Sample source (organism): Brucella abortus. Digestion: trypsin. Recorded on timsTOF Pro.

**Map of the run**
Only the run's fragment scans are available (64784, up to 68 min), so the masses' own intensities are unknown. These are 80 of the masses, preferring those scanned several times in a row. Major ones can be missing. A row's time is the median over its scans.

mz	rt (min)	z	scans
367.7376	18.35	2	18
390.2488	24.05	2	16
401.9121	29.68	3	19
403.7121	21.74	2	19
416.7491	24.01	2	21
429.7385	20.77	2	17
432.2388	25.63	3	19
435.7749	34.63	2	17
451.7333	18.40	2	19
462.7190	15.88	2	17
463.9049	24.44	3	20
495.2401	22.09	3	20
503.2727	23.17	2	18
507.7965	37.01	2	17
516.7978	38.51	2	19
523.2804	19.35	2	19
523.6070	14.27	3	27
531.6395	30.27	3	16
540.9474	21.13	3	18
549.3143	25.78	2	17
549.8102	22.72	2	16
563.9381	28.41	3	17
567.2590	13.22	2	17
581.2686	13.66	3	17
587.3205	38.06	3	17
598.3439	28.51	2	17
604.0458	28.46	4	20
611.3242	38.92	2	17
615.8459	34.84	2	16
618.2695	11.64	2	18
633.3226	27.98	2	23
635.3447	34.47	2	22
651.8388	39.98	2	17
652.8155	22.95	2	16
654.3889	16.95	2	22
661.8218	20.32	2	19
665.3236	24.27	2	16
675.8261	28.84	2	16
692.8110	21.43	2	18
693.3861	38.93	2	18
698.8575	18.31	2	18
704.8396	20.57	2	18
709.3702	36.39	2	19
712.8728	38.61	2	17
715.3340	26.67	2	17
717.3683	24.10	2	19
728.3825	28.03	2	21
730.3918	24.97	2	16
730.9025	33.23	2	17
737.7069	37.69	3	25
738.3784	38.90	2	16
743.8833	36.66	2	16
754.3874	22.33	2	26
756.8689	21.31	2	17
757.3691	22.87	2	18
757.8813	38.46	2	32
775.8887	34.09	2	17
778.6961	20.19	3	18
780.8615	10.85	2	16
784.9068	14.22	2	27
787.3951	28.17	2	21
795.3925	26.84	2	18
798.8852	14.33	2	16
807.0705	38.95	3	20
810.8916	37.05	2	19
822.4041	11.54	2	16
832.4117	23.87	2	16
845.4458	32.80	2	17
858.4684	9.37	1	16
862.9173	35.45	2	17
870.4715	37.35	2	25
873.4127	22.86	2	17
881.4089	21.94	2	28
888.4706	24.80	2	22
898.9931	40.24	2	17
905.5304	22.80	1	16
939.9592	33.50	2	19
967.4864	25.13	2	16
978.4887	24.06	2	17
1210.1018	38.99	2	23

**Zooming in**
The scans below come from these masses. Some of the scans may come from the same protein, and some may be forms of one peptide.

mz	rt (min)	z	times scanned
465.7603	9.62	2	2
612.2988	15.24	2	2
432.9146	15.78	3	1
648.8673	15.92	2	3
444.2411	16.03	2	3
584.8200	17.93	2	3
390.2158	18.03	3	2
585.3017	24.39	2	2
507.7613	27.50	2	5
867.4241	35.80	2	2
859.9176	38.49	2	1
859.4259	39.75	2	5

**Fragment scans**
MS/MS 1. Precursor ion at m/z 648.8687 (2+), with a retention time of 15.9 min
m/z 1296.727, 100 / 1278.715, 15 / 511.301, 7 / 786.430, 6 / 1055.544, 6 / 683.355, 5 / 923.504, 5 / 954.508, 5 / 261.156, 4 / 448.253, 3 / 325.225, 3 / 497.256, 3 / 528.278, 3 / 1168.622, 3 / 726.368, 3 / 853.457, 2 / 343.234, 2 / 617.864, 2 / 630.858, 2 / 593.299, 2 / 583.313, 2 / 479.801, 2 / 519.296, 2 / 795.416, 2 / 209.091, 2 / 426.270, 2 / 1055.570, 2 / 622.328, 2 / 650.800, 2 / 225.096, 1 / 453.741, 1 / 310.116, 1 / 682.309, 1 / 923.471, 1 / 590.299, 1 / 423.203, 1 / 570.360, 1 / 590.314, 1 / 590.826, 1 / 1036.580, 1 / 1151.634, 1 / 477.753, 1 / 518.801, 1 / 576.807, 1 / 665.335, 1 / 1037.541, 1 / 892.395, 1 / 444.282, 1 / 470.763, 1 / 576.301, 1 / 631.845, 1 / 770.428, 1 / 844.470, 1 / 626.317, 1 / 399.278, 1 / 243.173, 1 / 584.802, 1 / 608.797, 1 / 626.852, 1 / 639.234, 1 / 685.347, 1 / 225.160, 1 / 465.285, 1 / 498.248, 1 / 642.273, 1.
Best match: KLTTGIGDHLNK
ID confidence: near certain
Protein: site-specific DNA-methyltransferase (adenine-specific) (hsdM, Q578W4)
Peak assignments: 1296.727 (parent) | 511.301 (y4) | 786.430 (b8) | 1055.544 (y10) | 683.355 (y6) | 923.504 (b9) | 954.508 (y9) | 261.156 (y2) | 325.225 (b3-H2O) | 528.278 (y10²⁺) | 1168.622 (y11) | 853.457 (y8) | 343.234 (b3) | 426.270 (b4-H2O) | 453.741 (b9-NH3²⁺) | 310.116 (internal GDH) | 423.203 (internal IGDH) | 1036.580 (b10) | 477.753 (y9²⁺) | 518.801 (b10²⁺) | 576.807 (y11-NH3²⁺+i) | 665.335 (y6-H2O) | 1037.541 (y10-H2O) | 444.282 (b4) | 576.301 (y11-NH3²⁺) | 626.317 (y5) | 225.160 (b2-NH3)

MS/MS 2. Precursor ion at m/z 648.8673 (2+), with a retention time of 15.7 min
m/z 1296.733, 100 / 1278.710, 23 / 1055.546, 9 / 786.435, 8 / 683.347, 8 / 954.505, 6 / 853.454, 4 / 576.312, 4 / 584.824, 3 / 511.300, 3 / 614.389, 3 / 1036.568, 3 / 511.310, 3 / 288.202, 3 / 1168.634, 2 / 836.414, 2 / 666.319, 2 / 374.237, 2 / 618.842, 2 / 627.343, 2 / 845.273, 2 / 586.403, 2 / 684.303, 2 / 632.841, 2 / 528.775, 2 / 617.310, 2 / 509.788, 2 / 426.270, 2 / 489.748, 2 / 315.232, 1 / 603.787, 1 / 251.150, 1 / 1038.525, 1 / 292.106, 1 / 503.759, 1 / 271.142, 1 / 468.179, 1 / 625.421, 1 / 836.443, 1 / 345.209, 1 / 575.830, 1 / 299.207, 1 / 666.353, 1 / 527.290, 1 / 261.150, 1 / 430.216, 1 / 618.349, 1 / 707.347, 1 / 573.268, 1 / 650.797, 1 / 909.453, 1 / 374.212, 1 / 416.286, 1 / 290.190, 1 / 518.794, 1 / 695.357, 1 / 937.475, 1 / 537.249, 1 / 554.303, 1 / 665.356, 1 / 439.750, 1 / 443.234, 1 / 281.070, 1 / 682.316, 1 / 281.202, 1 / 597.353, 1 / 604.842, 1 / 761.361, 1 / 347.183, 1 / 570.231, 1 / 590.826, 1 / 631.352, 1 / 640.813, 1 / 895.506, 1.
The same precursor as scan 1 and at about the same time. Shared peaks include scan 1's b10, b10²⁺, y4, y6, y8, y9, y10 and y11.
Best match: KLTTGIGDHLNK
ID confidence: near certain
Protein: site-specific DNA-methyltransferase (adenine-specific) (hsdM, Q578W4)
Peak assignments: 1296.733 (parent) | 1055.546 (y10) | 786.435 (b8) | 683.347 (y6) | 954.505 (y9) | 853.454 (y8) | 576.312 (y11-NH3²⁺) | 584.824 (y11²⁺) | 511.300 (y4) | 614.389 (b6) | 1036.568 (b10) | 1168.634 (y11) | 666.319 (y6-NH3) | 374.237 (y3) | 509.788 (b10-H2O²⁺) | 426.270 (b4-H2O) | 1038.525 (y10-NH3) | 518.794 (b10²⁺) | 937.475 (y9-NH3)

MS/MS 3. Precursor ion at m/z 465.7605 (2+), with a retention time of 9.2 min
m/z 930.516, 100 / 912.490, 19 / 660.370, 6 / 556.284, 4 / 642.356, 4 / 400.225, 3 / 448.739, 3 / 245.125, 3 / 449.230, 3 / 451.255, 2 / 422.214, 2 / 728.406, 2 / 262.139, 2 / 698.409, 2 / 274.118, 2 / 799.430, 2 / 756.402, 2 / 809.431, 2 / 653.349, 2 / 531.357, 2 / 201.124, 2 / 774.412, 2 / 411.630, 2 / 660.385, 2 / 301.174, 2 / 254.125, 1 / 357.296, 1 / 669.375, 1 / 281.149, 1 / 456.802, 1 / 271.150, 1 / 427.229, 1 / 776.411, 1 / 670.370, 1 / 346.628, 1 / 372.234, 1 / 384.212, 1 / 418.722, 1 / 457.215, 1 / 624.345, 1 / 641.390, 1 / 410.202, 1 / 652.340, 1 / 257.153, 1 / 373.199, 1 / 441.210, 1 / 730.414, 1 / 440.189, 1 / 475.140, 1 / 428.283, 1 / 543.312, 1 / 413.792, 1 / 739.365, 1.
Best match: NREGVLSR
ID confidence: near certain
Protein: site-specific DNA-methyltransferase (adenine-specific) (hsdM, Q578W4)
Peak assignments: 930.516 (parent) | 660.370 (y6) | 556.284 (b5) | 642.356 (y6-H2O) | 400.225 (y7-NH3²⁺) | 245.125 (y2-NH3) | 728.406 (a7) | 756.402 (b7) | 254.125 (b2-NH3) | 669.375 (b6) | 271.150 (b2) | 457.215 (b4) | 652.340 (b6-NH3) | 440.189 (b4-NH3) | 739.365 (b7-NH3)

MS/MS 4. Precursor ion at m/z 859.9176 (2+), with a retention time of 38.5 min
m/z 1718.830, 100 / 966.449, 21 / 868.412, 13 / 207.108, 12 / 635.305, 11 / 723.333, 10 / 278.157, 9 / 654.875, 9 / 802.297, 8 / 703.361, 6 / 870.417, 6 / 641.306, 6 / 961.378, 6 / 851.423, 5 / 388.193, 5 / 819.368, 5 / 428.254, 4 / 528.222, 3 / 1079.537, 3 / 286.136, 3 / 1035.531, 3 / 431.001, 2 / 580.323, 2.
Best match: AYEYLIDKFADDAGK
ID confidence: very likely
Protein: site-specific DNA-methyltransferase (adenine-specific) (hsdM, Q578W4)
Peak assignments: 1718.830 (parent) | 966.449 (y9) | 868.412 (b7) | 723.333 (y7) | 851.423 (y8) | 1079.537 (y10)

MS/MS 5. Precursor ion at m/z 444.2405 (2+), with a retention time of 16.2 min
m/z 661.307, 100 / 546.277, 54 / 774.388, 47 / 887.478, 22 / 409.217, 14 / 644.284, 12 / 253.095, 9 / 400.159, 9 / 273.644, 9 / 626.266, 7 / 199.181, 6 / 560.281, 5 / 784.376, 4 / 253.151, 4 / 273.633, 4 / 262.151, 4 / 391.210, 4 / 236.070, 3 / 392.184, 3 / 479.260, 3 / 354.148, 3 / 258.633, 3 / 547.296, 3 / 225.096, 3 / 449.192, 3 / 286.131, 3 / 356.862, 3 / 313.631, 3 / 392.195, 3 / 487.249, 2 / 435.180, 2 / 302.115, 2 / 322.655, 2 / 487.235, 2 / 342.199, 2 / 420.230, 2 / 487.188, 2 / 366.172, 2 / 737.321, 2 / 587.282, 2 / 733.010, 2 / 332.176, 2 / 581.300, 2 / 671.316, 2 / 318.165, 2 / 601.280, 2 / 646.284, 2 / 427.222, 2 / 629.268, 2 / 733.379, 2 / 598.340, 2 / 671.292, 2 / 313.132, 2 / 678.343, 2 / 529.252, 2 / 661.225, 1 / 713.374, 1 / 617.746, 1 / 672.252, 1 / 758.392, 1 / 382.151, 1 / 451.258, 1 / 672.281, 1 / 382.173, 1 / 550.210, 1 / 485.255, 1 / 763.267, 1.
Best match: LIDHFSR
ID confidence: near certain
Protein: site-specific DNA-methyltransferase (adenine-specific) (hsdM, Q578W4)
Peak assignments: 661.307 (y5) | 546.277 (y4) | 774.388 (y6) | 409.217 (y3) | 644.284 (y5-NH3) | 253.095 (internal DH) | 400.159 (internal DHF) | 273.644 (y4²⁺) | 199.181 (a2) | 262.151 (y2) | 391.210 (y3-H2O) | 479.260 (b4) | 225.096 (internal DH-CO) | 392.195 (y3-NH3) | 342.199 (b3) | 529.252 (y4-NH3) | 713.374 (b6)

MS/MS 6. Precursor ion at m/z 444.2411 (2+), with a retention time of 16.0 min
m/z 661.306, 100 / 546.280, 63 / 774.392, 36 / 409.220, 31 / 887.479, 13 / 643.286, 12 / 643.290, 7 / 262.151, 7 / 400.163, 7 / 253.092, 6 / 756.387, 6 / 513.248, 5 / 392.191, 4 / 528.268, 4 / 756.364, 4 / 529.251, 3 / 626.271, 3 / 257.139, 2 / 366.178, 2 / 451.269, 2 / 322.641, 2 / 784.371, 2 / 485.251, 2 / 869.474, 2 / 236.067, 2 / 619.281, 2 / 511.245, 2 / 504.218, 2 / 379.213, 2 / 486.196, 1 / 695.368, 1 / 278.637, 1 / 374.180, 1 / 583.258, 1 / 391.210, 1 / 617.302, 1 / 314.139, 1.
The same precursor as scan 5 and at about the same time. Recurring here: that scan's y2, y3, y4, y5 and y6.
Best match: LIDHFSR
ID confidence: near certain
Protein: site-specific DNA-methyltransferase (adenine-specific) (hsdM, Q578W4)
Peak assignments: 661.306 (y5) | 546.280 (y4) | 774.392 (y6) | 409.220 (y3) | 887.479 (parent) | 643.290 (y5-H2O) | 262.151 (y2) | 400.163 (internal DHF) | 253.092 (internal DH) | 756.387 (y6-H2O) | 513.248 (internal IDHF) | 392.191 (y3-NH3) | 528.268 (y4-H2O) | 529.251 (y4-NH3) | 366.178 (internal IDH) | 322.641 (y5-NH3²⁺) | 391.210 (y3-H2O)

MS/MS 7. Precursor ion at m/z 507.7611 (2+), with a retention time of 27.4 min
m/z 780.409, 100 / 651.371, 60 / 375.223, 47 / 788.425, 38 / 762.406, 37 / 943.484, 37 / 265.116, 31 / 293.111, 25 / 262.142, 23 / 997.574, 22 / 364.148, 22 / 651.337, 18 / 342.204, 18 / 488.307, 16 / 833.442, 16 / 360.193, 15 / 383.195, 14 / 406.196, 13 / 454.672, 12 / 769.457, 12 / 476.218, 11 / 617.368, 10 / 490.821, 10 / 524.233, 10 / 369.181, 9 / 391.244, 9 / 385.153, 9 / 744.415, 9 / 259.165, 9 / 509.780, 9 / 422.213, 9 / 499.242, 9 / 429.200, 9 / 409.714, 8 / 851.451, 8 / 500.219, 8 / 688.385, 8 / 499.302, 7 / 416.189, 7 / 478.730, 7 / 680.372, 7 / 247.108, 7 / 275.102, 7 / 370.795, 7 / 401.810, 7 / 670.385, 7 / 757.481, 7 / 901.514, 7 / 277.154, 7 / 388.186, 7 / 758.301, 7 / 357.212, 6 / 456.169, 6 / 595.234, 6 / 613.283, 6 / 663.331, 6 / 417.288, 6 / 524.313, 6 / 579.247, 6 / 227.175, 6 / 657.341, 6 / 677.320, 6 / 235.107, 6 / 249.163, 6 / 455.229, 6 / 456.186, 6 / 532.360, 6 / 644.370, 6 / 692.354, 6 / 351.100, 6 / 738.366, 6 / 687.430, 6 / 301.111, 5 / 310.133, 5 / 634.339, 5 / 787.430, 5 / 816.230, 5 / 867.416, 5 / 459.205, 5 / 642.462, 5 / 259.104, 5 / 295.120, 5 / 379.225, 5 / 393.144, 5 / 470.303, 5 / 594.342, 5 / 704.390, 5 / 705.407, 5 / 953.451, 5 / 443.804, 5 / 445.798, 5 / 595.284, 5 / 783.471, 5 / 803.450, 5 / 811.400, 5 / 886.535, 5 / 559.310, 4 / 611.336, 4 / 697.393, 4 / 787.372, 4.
Best match: AYEYLIDK
ID confidence: near certain
Protein: site-specific DNA-methyltransferase (adenine-specific) (hsdM, Q578W4)
Peak assignments: 780.409 (y6) | 651.371 (y5) | 375.223 (y3) | 762.406 (y6-H2O) | 943.484 (y7) | 262.142 (y2) | 364.148 (b3) | 342.204 (internal LID) | 488.307 (y4) | 406.196 (internal EYL) | 499.242 (parent-NH3²⁺) | 388.186 (internal EYL-H2O) | 357.212 (y3-H2O) | 235.107 (b2) | 634.339 (y5-NH3) | 470.303 (y4-H2O)

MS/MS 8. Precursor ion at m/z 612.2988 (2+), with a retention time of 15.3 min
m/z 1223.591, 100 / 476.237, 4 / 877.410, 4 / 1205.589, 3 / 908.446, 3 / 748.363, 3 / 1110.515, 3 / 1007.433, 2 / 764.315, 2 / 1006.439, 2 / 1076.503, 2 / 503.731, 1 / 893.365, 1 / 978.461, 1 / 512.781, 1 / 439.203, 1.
Best match: LSDRFEEEAK
ID confidence: near certain
Protein: site-specific DNA-methyltransferase (adenine-specific) (hsdM, Q578W4)
Peak assignments: 1223.591 (parent) | 476.237 (y4) | 877.410 (b7) | 908.446 (y7) | 748.363 (b6) | 1110.515 (y9) | 1006.439 (b8) | 503.731 (b8²⁺) | 978.461 (a8) | 439.203 (b7²⁺)

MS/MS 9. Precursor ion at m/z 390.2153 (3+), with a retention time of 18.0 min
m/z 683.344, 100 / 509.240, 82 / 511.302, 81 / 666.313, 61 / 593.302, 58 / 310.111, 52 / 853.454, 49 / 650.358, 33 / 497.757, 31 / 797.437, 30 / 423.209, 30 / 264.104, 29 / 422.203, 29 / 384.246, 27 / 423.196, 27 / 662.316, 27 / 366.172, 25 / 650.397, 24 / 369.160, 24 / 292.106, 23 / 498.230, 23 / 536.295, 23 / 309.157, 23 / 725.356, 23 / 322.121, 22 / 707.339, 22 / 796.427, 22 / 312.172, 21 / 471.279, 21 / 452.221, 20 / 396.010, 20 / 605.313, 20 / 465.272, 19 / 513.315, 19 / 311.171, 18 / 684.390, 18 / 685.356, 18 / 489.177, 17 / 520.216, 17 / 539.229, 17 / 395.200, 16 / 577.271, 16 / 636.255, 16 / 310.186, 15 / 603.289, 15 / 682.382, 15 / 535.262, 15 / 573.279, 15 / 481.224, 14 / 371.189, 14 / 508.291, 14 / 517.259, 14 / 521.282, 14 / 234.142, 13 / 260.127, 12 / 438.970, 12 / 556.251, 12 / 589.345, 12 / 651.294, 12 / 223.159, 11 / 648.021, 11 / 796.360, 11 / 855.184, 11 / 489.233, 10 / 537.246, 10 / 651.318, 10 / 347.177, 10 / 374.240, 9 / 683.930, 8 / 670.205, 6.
Relative to scan 2, this peptide measures about 128.10 Da lighter. Shared peaks include that scan's y3, y4, y6 and y8.
Best match: LTTGIGDHLNK
ID confidence: very likely
Protein: site-specific DNA-methyltransferase (adenine-specific) (hsdM, Q578W4)
Peak assignments: 683.344 (y6) | 511.302 (y4) | 666.313 (y6-NH3) | 853.454 (y8) | 796.427 (y7) | 374.240 (y3)

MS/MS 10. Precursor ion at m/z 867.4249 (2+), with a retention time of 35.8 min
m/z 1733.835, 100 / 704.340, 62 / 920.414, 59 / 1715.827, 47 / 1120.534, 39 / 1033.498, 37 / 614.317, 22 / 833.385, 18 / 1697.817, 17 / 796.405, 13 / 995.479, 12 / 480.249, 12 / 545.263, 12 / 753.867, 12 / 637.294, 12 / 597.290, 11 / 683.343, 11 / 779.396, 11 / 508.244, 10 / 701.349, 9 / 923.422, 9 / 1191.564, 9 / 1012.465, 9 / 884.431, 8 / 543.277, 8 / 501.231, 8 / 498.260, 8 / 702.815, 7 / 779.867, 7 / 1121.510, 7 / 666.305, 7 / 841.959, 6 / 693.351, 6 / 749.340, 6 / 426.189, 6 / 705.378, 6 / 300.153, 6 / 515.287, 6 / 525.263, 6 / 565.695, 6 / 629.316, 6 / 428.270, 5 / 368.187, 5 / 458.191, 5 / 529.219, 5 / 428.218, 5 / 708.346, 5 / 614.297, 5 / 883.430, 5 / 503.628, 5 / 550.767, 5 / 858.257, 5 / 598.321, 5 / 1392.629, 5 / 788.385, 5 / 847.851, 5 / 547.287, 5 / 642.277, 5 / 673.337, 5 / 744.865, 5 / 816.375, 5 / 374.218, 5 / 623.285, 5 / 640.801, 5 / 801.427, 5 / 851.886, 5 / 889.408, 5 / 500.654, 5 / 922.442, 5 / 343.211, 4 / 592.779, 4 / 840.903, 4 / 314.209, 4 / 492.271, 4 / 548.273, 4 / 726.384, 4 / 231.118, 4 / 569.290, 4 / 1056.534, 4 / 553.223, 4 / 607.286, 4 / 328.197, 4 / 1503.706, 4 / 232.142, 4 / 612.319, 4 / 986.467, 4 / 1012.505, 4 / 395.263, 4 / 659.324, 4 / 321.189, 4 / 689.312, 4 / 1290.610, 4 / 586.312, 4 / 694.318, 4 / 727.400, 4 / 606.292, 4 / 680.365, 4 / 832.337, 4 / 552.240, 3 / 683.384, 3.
Best match: IDLSNASLSEPDM[Oxidation]LGR
ID confidence: near certain
Protein: site-specific DNA-methyltransferase (adenine-specific) (hsdM, Q578W4)
Peak assignments: 1733.835 (parent) | 704.340 (y6) | 920.414 (y8) | 1120.534 (y10) | 1033.498 (y9) | 614.317 (b6) | 833.385 (y7) | 796.405 (b8-H2O) | 597.290 (b6-NH3) | 683.343 (b7-H2O) | 508.244 (y9-H2O²⁺) | 701.349 (b7) | 1191.564 (y11) | 884.431 (b9-NH3) | 543.277 (b5) | 525.263 (b5-H2O) | 1392.629 (y13) | 744.865 (y14-NH3²⁺) | 314.209 (a3) | 1056.534 (y10-CH4SO) | 607.286 (y5) | 328.197 (y3-NH3) | 232.142 (y2) | 1012.505 (b10-H2O)

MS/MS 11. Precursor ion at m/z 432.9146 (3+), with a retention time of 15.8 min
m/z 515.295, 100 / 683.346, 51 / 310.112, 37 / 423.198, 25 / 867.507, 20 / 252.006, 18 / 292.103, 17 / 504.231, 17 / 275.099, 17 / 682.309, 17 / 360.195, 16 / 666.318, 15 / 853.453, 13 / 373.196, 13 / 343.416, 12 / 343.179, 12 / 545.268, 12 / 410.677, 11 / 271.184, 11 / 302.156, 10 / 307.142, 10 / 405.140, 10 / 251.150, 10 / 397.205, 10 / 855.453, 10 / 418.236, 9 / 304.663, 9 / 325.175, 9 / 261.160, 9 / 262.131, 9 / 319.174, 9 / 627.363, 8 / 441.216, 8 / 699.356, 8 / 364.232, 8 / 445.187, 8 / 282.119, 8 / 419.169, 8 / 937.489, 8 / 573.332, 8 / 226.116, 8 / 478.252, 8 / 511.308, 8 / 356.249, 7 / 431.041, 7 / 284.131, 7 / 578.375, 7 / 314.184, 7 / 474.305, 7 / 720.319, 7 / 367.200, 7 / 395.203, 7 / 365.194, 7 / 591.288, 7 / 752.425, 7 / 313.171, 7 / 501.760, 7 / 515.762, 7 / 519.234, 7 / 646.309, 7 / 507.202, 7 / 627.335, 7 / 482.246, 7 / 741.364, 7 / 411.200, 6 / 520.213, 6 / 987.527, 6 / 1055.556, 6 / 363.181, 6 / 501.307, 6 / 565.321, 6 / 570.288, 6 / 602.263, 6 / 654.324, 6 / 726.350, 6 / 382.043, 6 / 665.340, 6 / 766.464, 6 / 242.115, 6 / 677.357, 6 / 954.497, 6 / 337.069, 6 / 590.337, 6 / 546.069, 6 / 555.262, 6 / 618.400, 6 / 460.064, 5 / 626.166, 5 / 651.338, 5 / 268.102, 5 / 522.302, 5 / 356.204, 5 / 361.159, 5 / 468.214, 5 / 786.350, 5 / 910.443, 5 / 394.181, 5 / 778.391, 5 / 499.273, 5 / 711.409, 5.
Same neutral mass as scan 1, in a different charge state and at about the same time. Recurring here: scan 1's y2, y4, y6, y8, y9 and y10.
Best match: KLTTGIGDHLNK
ID confidence: very likely
Protein: site-specific DNA-methyltransferase (adenine-specific) (hsdM, Q578W4)
Peak assignments: 683.346 (y6) | 666.318 (y6-NH3) | 853.453 (y8) | 304.663 (y5-H2O²⁺) | 261.160 (y2) | 937.489 (y9-NH3) | 511.308 (y4) | 1055.556 (y10) | 501.307 (b5) | 665.340 (y6-H2O) | 954.497 (y9)

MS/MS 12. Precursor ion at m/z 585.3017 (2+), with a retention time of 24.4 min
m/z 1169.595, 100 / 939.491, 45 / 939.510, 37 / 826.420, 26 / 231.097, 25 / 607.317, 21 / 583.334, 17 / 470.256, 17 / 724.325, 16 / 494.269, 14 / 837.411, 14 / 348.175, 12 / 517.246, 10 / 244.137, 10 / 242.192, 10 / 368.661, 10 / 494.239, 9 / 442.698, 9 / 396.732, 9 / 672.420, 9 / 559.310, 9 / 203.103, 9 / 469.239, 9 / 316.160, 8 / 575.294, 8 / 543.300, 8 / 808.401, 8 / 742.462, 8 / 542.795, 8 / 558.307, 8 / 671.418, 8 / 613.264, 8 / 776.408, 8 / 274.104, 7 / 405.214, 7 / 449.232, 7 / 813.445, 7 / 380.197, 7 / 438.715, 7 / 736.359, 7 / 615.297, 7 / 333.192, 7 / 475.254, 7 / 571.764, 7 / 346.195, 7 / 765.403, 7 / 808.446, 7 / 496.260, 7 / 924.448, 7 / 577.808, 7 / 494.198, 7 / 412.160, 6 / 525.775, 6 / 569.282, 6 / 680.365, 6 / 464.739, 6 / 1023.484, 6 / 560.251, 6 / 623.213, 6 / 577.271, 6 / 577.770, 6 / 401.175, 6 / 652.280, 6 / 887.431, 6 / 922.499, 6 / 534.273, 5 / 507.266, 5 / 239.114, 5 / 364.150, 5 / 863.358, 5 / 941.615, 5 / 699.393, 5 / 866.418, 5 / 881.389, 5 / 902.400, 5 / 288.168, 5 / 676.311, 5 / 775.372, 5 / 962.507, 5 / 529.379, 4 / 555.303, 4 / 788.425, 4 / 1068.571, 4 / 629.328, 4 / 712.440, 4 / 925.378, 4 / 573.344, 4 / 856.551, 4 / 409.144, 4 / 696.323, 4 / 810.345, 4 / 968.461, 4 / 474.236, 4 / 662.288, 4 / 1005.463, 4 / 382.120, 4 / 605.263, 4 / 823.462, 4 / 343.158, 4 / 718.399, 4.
Best match: TELENHLWK
ID confidence: near certain
Protein: site-specific DNA-methyltransferase (adenine-specific) (hsdM, Q578W4)
Peak assignments: 1169.595 (parent) | 939.510 (y7) | 826.420 (y6) | 231.097 (b2) | 583.334 (y4) | 470.256 (y7²⁺) | 724.325 (b6) | 837.411 (b7) | 494.239 (internal LENH) | 203.103 (a2) | 808.401 (y6-H2O) | 333.192 (y2) | 525.775 (y8-H2O²⁺) | 1023.484 (b8)

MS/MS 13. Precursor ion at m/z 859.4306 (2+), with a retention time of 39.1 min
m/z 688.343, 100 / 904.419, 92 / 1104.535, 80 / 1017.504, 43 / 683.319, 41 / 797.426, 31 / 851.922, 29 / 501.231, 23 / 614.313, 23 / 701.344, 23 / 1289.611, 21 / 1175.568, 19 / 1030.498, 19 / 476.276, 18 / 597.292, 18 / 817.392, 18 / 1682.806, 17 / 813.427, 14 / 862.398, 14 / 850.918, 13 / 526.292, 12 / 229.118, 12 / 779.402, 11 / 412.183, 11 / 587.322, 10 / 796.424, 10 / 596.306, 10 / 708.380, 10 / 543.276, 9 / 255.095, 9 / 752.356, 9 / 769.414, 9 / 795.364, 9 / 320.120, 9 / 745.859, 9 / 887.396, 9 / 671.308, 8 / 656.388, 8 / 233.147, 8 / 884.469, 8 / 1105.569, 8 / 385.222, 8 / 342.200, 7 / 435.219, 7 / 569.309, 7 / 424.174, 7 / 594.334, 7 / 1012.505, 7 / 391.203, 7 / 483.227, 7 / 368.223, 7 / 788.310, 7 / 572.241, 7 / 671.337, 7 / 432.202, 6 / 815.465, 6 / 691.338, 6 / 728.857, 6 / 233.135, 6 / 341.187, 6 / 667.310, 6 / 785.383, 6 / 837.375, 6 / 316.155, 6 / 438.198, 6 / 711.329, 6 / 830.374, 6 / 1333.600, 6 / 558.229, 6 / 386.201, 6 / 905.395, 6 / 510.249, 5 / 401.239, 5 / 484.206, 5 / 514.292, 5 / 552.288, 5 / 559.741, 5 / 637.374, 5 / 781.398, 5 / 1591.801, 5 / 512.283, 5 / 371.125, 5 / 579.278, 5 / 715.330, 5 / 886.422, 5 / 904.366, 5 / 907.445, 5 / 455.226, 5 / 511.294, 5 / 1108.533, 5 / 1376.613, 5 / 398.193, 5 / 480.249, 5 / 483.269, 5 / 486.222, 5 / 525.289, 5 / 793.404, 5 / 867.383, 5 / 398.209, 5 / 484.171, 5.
Relative to scan 10, the neutral mass is about 15.99 Da lighter. Recurring here: that scan's b5, b6 and b7. Shifted by that mass: that scan's y6 to 688.343, y7 to 817.392, y8 to 904.419, y9 to 1017.504, y10 to 1104.535.
Best match: IDLSNASLSEPDMLGR
ID confidence: near certain
Protein: site-specific DNA-methyltransferase (adenine-specific) (hsdM, Q578W4)
Peak assignments: 688.343 (y6) | 904.419 (y8) | 1104.535 (y10) | 1017.504 (y9) | 614.313 (b6) | 701.344 (b7) | 1289.611 (y12) | 1175.568 (y11) | 1030.498 (b10) | 597.292 (b6-NH3) | 817.392 (y7) | 229.118 (b2) | 796.424 (b8-H2O) | 596.306 (b6-H2O) | 543.276 (b5) | 887.396 (y8-NH3) | 342.200 (b3) | 386.201 (internal LSNA) | 579.278 (y11-H2O²⁺)

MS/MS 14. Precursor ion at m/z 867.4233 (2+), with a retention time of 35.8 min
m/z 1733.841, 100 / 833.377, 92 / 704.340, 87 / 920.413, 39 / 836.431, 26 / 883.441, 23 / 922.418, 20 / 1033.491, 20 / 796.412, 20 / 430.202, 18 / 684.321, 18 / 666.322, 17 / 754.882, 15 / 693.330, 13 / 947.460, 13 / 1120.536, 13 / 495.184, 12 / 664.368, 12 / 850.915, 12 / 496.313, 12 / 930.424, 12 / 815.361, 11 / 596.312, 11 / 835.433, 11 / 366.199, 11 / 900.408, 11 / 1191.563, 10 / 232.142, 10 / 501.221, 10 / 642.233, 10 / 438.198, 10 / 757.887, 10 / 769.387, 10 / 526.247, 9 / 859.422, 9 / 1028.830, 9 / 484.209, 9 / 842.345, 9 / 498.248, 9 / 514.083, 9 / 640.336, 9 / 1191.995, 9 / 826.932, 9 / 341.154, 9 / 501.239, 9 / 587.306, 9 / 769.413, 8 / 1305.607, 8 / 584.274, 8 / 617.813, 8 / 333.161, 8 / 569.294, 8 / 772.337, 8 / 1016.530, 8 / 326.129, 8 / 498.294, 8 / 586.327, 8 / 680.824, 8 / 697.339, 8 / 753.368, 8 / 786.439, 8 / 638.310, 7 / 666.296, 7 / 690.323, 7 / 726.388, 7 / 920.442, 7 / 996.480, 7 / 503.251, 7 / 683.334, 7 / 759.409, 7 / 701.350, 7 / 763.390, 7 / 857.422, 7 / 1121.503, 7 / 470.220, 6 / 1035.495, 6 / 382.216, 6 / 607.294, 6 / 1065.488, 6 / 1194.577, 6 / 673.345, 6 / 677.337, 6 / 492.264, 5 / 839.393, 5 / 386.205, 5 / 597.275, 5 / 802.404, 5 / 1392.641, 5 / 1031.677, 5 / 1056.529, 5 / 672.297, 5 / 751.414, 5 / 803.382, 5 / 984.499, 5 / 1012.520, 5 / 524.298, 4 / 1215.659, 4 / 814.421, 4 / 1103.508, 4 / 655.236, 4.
Same precursor as scan 10 and at about the same time. The peaks in common include that scan's y5, y6, y7, y8, y9, y10, y11 and y13.
Best match: IDLSNASLSEPDM[Oxidation]LGR
ID confidence: near certain
Protein: site-specific DNA-methyltransferase (adenine-specific) (hsdM, Q578W4)
Peak assignments: 1733.841 (parent) | 833.377 (y7) | 704.340 (y6) | 920.413 (y8) | 883.441 (b9-H2O) | 1033.491 (y9) | 796.412 (b8-H2O) | 684.321 (b7-NH3) | 1120.536 (y10) | 815.361 (y7-H2O) | 596.312 (b6-H2O) | 1191.563 (y11) | 232.142 (y2) | 769.387 (y7-CH4SO) | 526.247 (b5-NH3) | 1305.607 (y12) | 753.368 (y14²⁺) | 786.439 (a8) | 683.334 (b7-H2O) | 701.350 (b7) | 607.294 (y5) | 492.264 (y4) | 386.205 (internal LSNA) | 1392.641 (y13) | 1056.529 (y10-CH4SO) | 814.421 (b8) | 1103.508 (y10-NH3)

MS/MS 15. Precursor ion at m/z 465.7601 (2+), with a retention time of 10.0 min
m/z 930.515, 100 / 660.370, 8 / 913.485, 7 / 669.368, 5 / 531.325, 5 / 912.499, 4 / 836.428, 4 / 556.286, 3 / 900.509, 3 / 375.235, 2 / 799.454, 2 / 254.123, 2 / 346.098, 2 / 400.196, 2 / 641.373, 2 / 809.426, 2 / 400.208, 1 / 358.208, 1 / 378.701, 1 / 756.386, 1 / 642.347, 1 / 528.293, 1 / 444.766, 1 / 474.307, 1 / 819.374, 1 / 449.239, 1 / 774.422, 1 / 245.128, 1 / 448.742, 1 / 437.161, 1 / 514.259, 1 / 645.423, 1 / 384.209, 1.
The same precursor as scan 3. Shared peaks include that scan's b5, b6, b7 and y6.
Best match: NREGVLSR
ID confidence: near certain
Protein: site-specific DNA-methyltransferase (adenine-specific) (hsdM, Q578W4)
Peak assignments: 930.515 (parent) | 660.370 (y6) | 669.368 (b6) | 531.325 (y5) | 556.286 (b5) | 375.235 (y3) | 799.454 (y7-NH3) | 254.123 (b2-NH3) | 400.196 (b3) | 641.373 (a6) | 358.208 (y3-NH3) | 378.701 (b7²⁺) | 756.386 (b7) | 642.347 (y6-H2O) | 528.293 (a5) | 474.307 (y4) | 245.128 (y2-NH3)

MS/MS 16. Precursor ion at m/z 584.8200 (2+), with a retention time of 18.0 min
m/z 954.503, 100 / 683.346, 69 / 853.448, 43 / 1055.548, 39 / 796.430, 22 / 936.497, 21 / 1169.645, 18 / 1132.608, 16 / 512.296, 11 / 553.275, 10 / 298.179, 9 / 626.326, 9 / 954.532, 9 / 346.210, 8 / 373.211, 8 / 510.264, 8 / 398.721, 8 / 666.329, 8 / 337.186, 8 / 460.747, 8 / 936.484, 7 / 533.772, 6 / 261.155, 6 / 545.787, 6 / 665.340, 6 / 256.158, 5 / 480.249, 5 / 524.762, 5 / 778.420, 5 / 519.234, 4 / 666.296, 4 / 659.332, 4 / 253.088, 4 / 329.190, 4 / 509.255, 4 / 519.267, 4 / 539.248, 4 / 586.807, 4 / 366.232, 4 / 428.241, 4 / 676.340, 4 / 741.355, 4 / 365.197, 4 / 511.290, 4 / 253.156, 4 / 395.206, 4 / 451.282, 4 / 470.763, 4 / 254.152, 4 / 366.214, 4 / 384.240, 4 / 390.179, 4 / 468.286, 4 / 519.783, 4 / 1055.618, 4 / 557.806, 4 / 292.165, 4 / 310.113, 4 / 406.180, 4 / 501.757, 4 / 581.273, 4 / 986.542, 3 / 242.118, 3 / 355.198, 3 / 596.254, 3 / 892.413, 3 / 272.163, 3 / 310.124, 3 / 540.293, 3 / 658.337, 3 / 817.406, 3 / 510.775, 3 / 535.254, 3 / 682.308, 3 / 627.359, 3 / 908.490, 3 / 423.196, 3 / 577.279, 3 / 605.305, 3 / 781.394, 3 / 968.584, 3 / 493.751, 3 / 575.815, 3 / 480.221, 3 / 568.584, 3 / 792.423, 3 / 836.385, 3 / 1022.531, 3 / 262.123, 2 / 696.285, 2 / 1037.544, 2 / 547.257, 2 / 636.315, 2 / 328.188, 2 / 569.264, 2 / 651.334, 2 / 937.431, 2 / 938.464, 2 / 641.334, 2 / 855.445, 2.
Same neutral mass as scan 9, in a different charge state and at about the same time. Recurring here: that scan's y4, y6, y7 and y8.
Best match: LTTGIGDHLNK
ID confidence: near certain
Protein: site-specific DNA-methyltransferase (adenine-specific) (hsdM, Q578W4)
Peak assignments: 954.503 (y9) | 683.346 (y6) | 853.448 (y8) | 1055.548 (y10) | 796.430 (y7) | 298.179 (b3-H2O) | 626.326 (y5) | 373.211 (b4) | 398.721 (y7²⁺) | 666.329 (y6-NH3) | 936.484 (y9-H2O) | 261.155 (y2) | 665.340 (y6-H2O) | 778.420 (y7-H2O) | 519.267 (y10-H2O²⁺) | 511.290 (y4) | 468.286 (b5-H2O) | 310.113 (internal GDH) | 355.198 (b4-H2O) | 272.163 (internal TGI) | 658.337 (b7) | 908.490 (b9) | 423.196 (internal IGDH) | 575.815 (parent-H2O²⁺) | 480.221 (internal DHLN) | 1022.531 (b10) | 1037.544 (y10-H2O)

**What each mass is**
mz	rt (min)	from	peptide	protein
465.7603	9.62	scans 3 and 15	NREGVLSR	hsdM
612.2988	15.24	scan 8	LSDRFEEEAK	hsdM
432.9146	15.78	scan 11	KLTTGIGDHLNK	hsdM
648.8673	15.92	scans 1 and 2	KLTTGIGDHLNK	hsdM
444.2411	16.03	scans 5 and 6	LIDHFSR	hsdM
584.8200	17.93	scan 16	LTTGIGDHLNK	hsdM
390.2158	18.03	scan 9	LTTGIGDHLNK	hsdM
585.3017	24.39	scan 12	TELENHLWK	hsdM
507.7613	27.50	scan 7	AYEYLIDK	hsdM
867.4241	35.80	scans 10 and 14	IDLSNASLSEPDM[Oxidation]LGR	hsdM
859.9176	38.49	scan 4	AYEYLIDKFADDAGK	hsdM
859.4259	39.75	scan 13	IDLSNASLSEPDMLGR	hsdM

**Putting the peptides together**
- Scans 1, 2, 3, 4, 5, 6, 7, 8, 9, 10, 11, 12, 13, 14, 15 and 16: 9 peptides of site-specific DNA-methyltransferase (adenine-specific) (hsdM, Q578W4). These scans cover residues 7-15, 42-51, 85-96 and 128-173 of its 508 residues.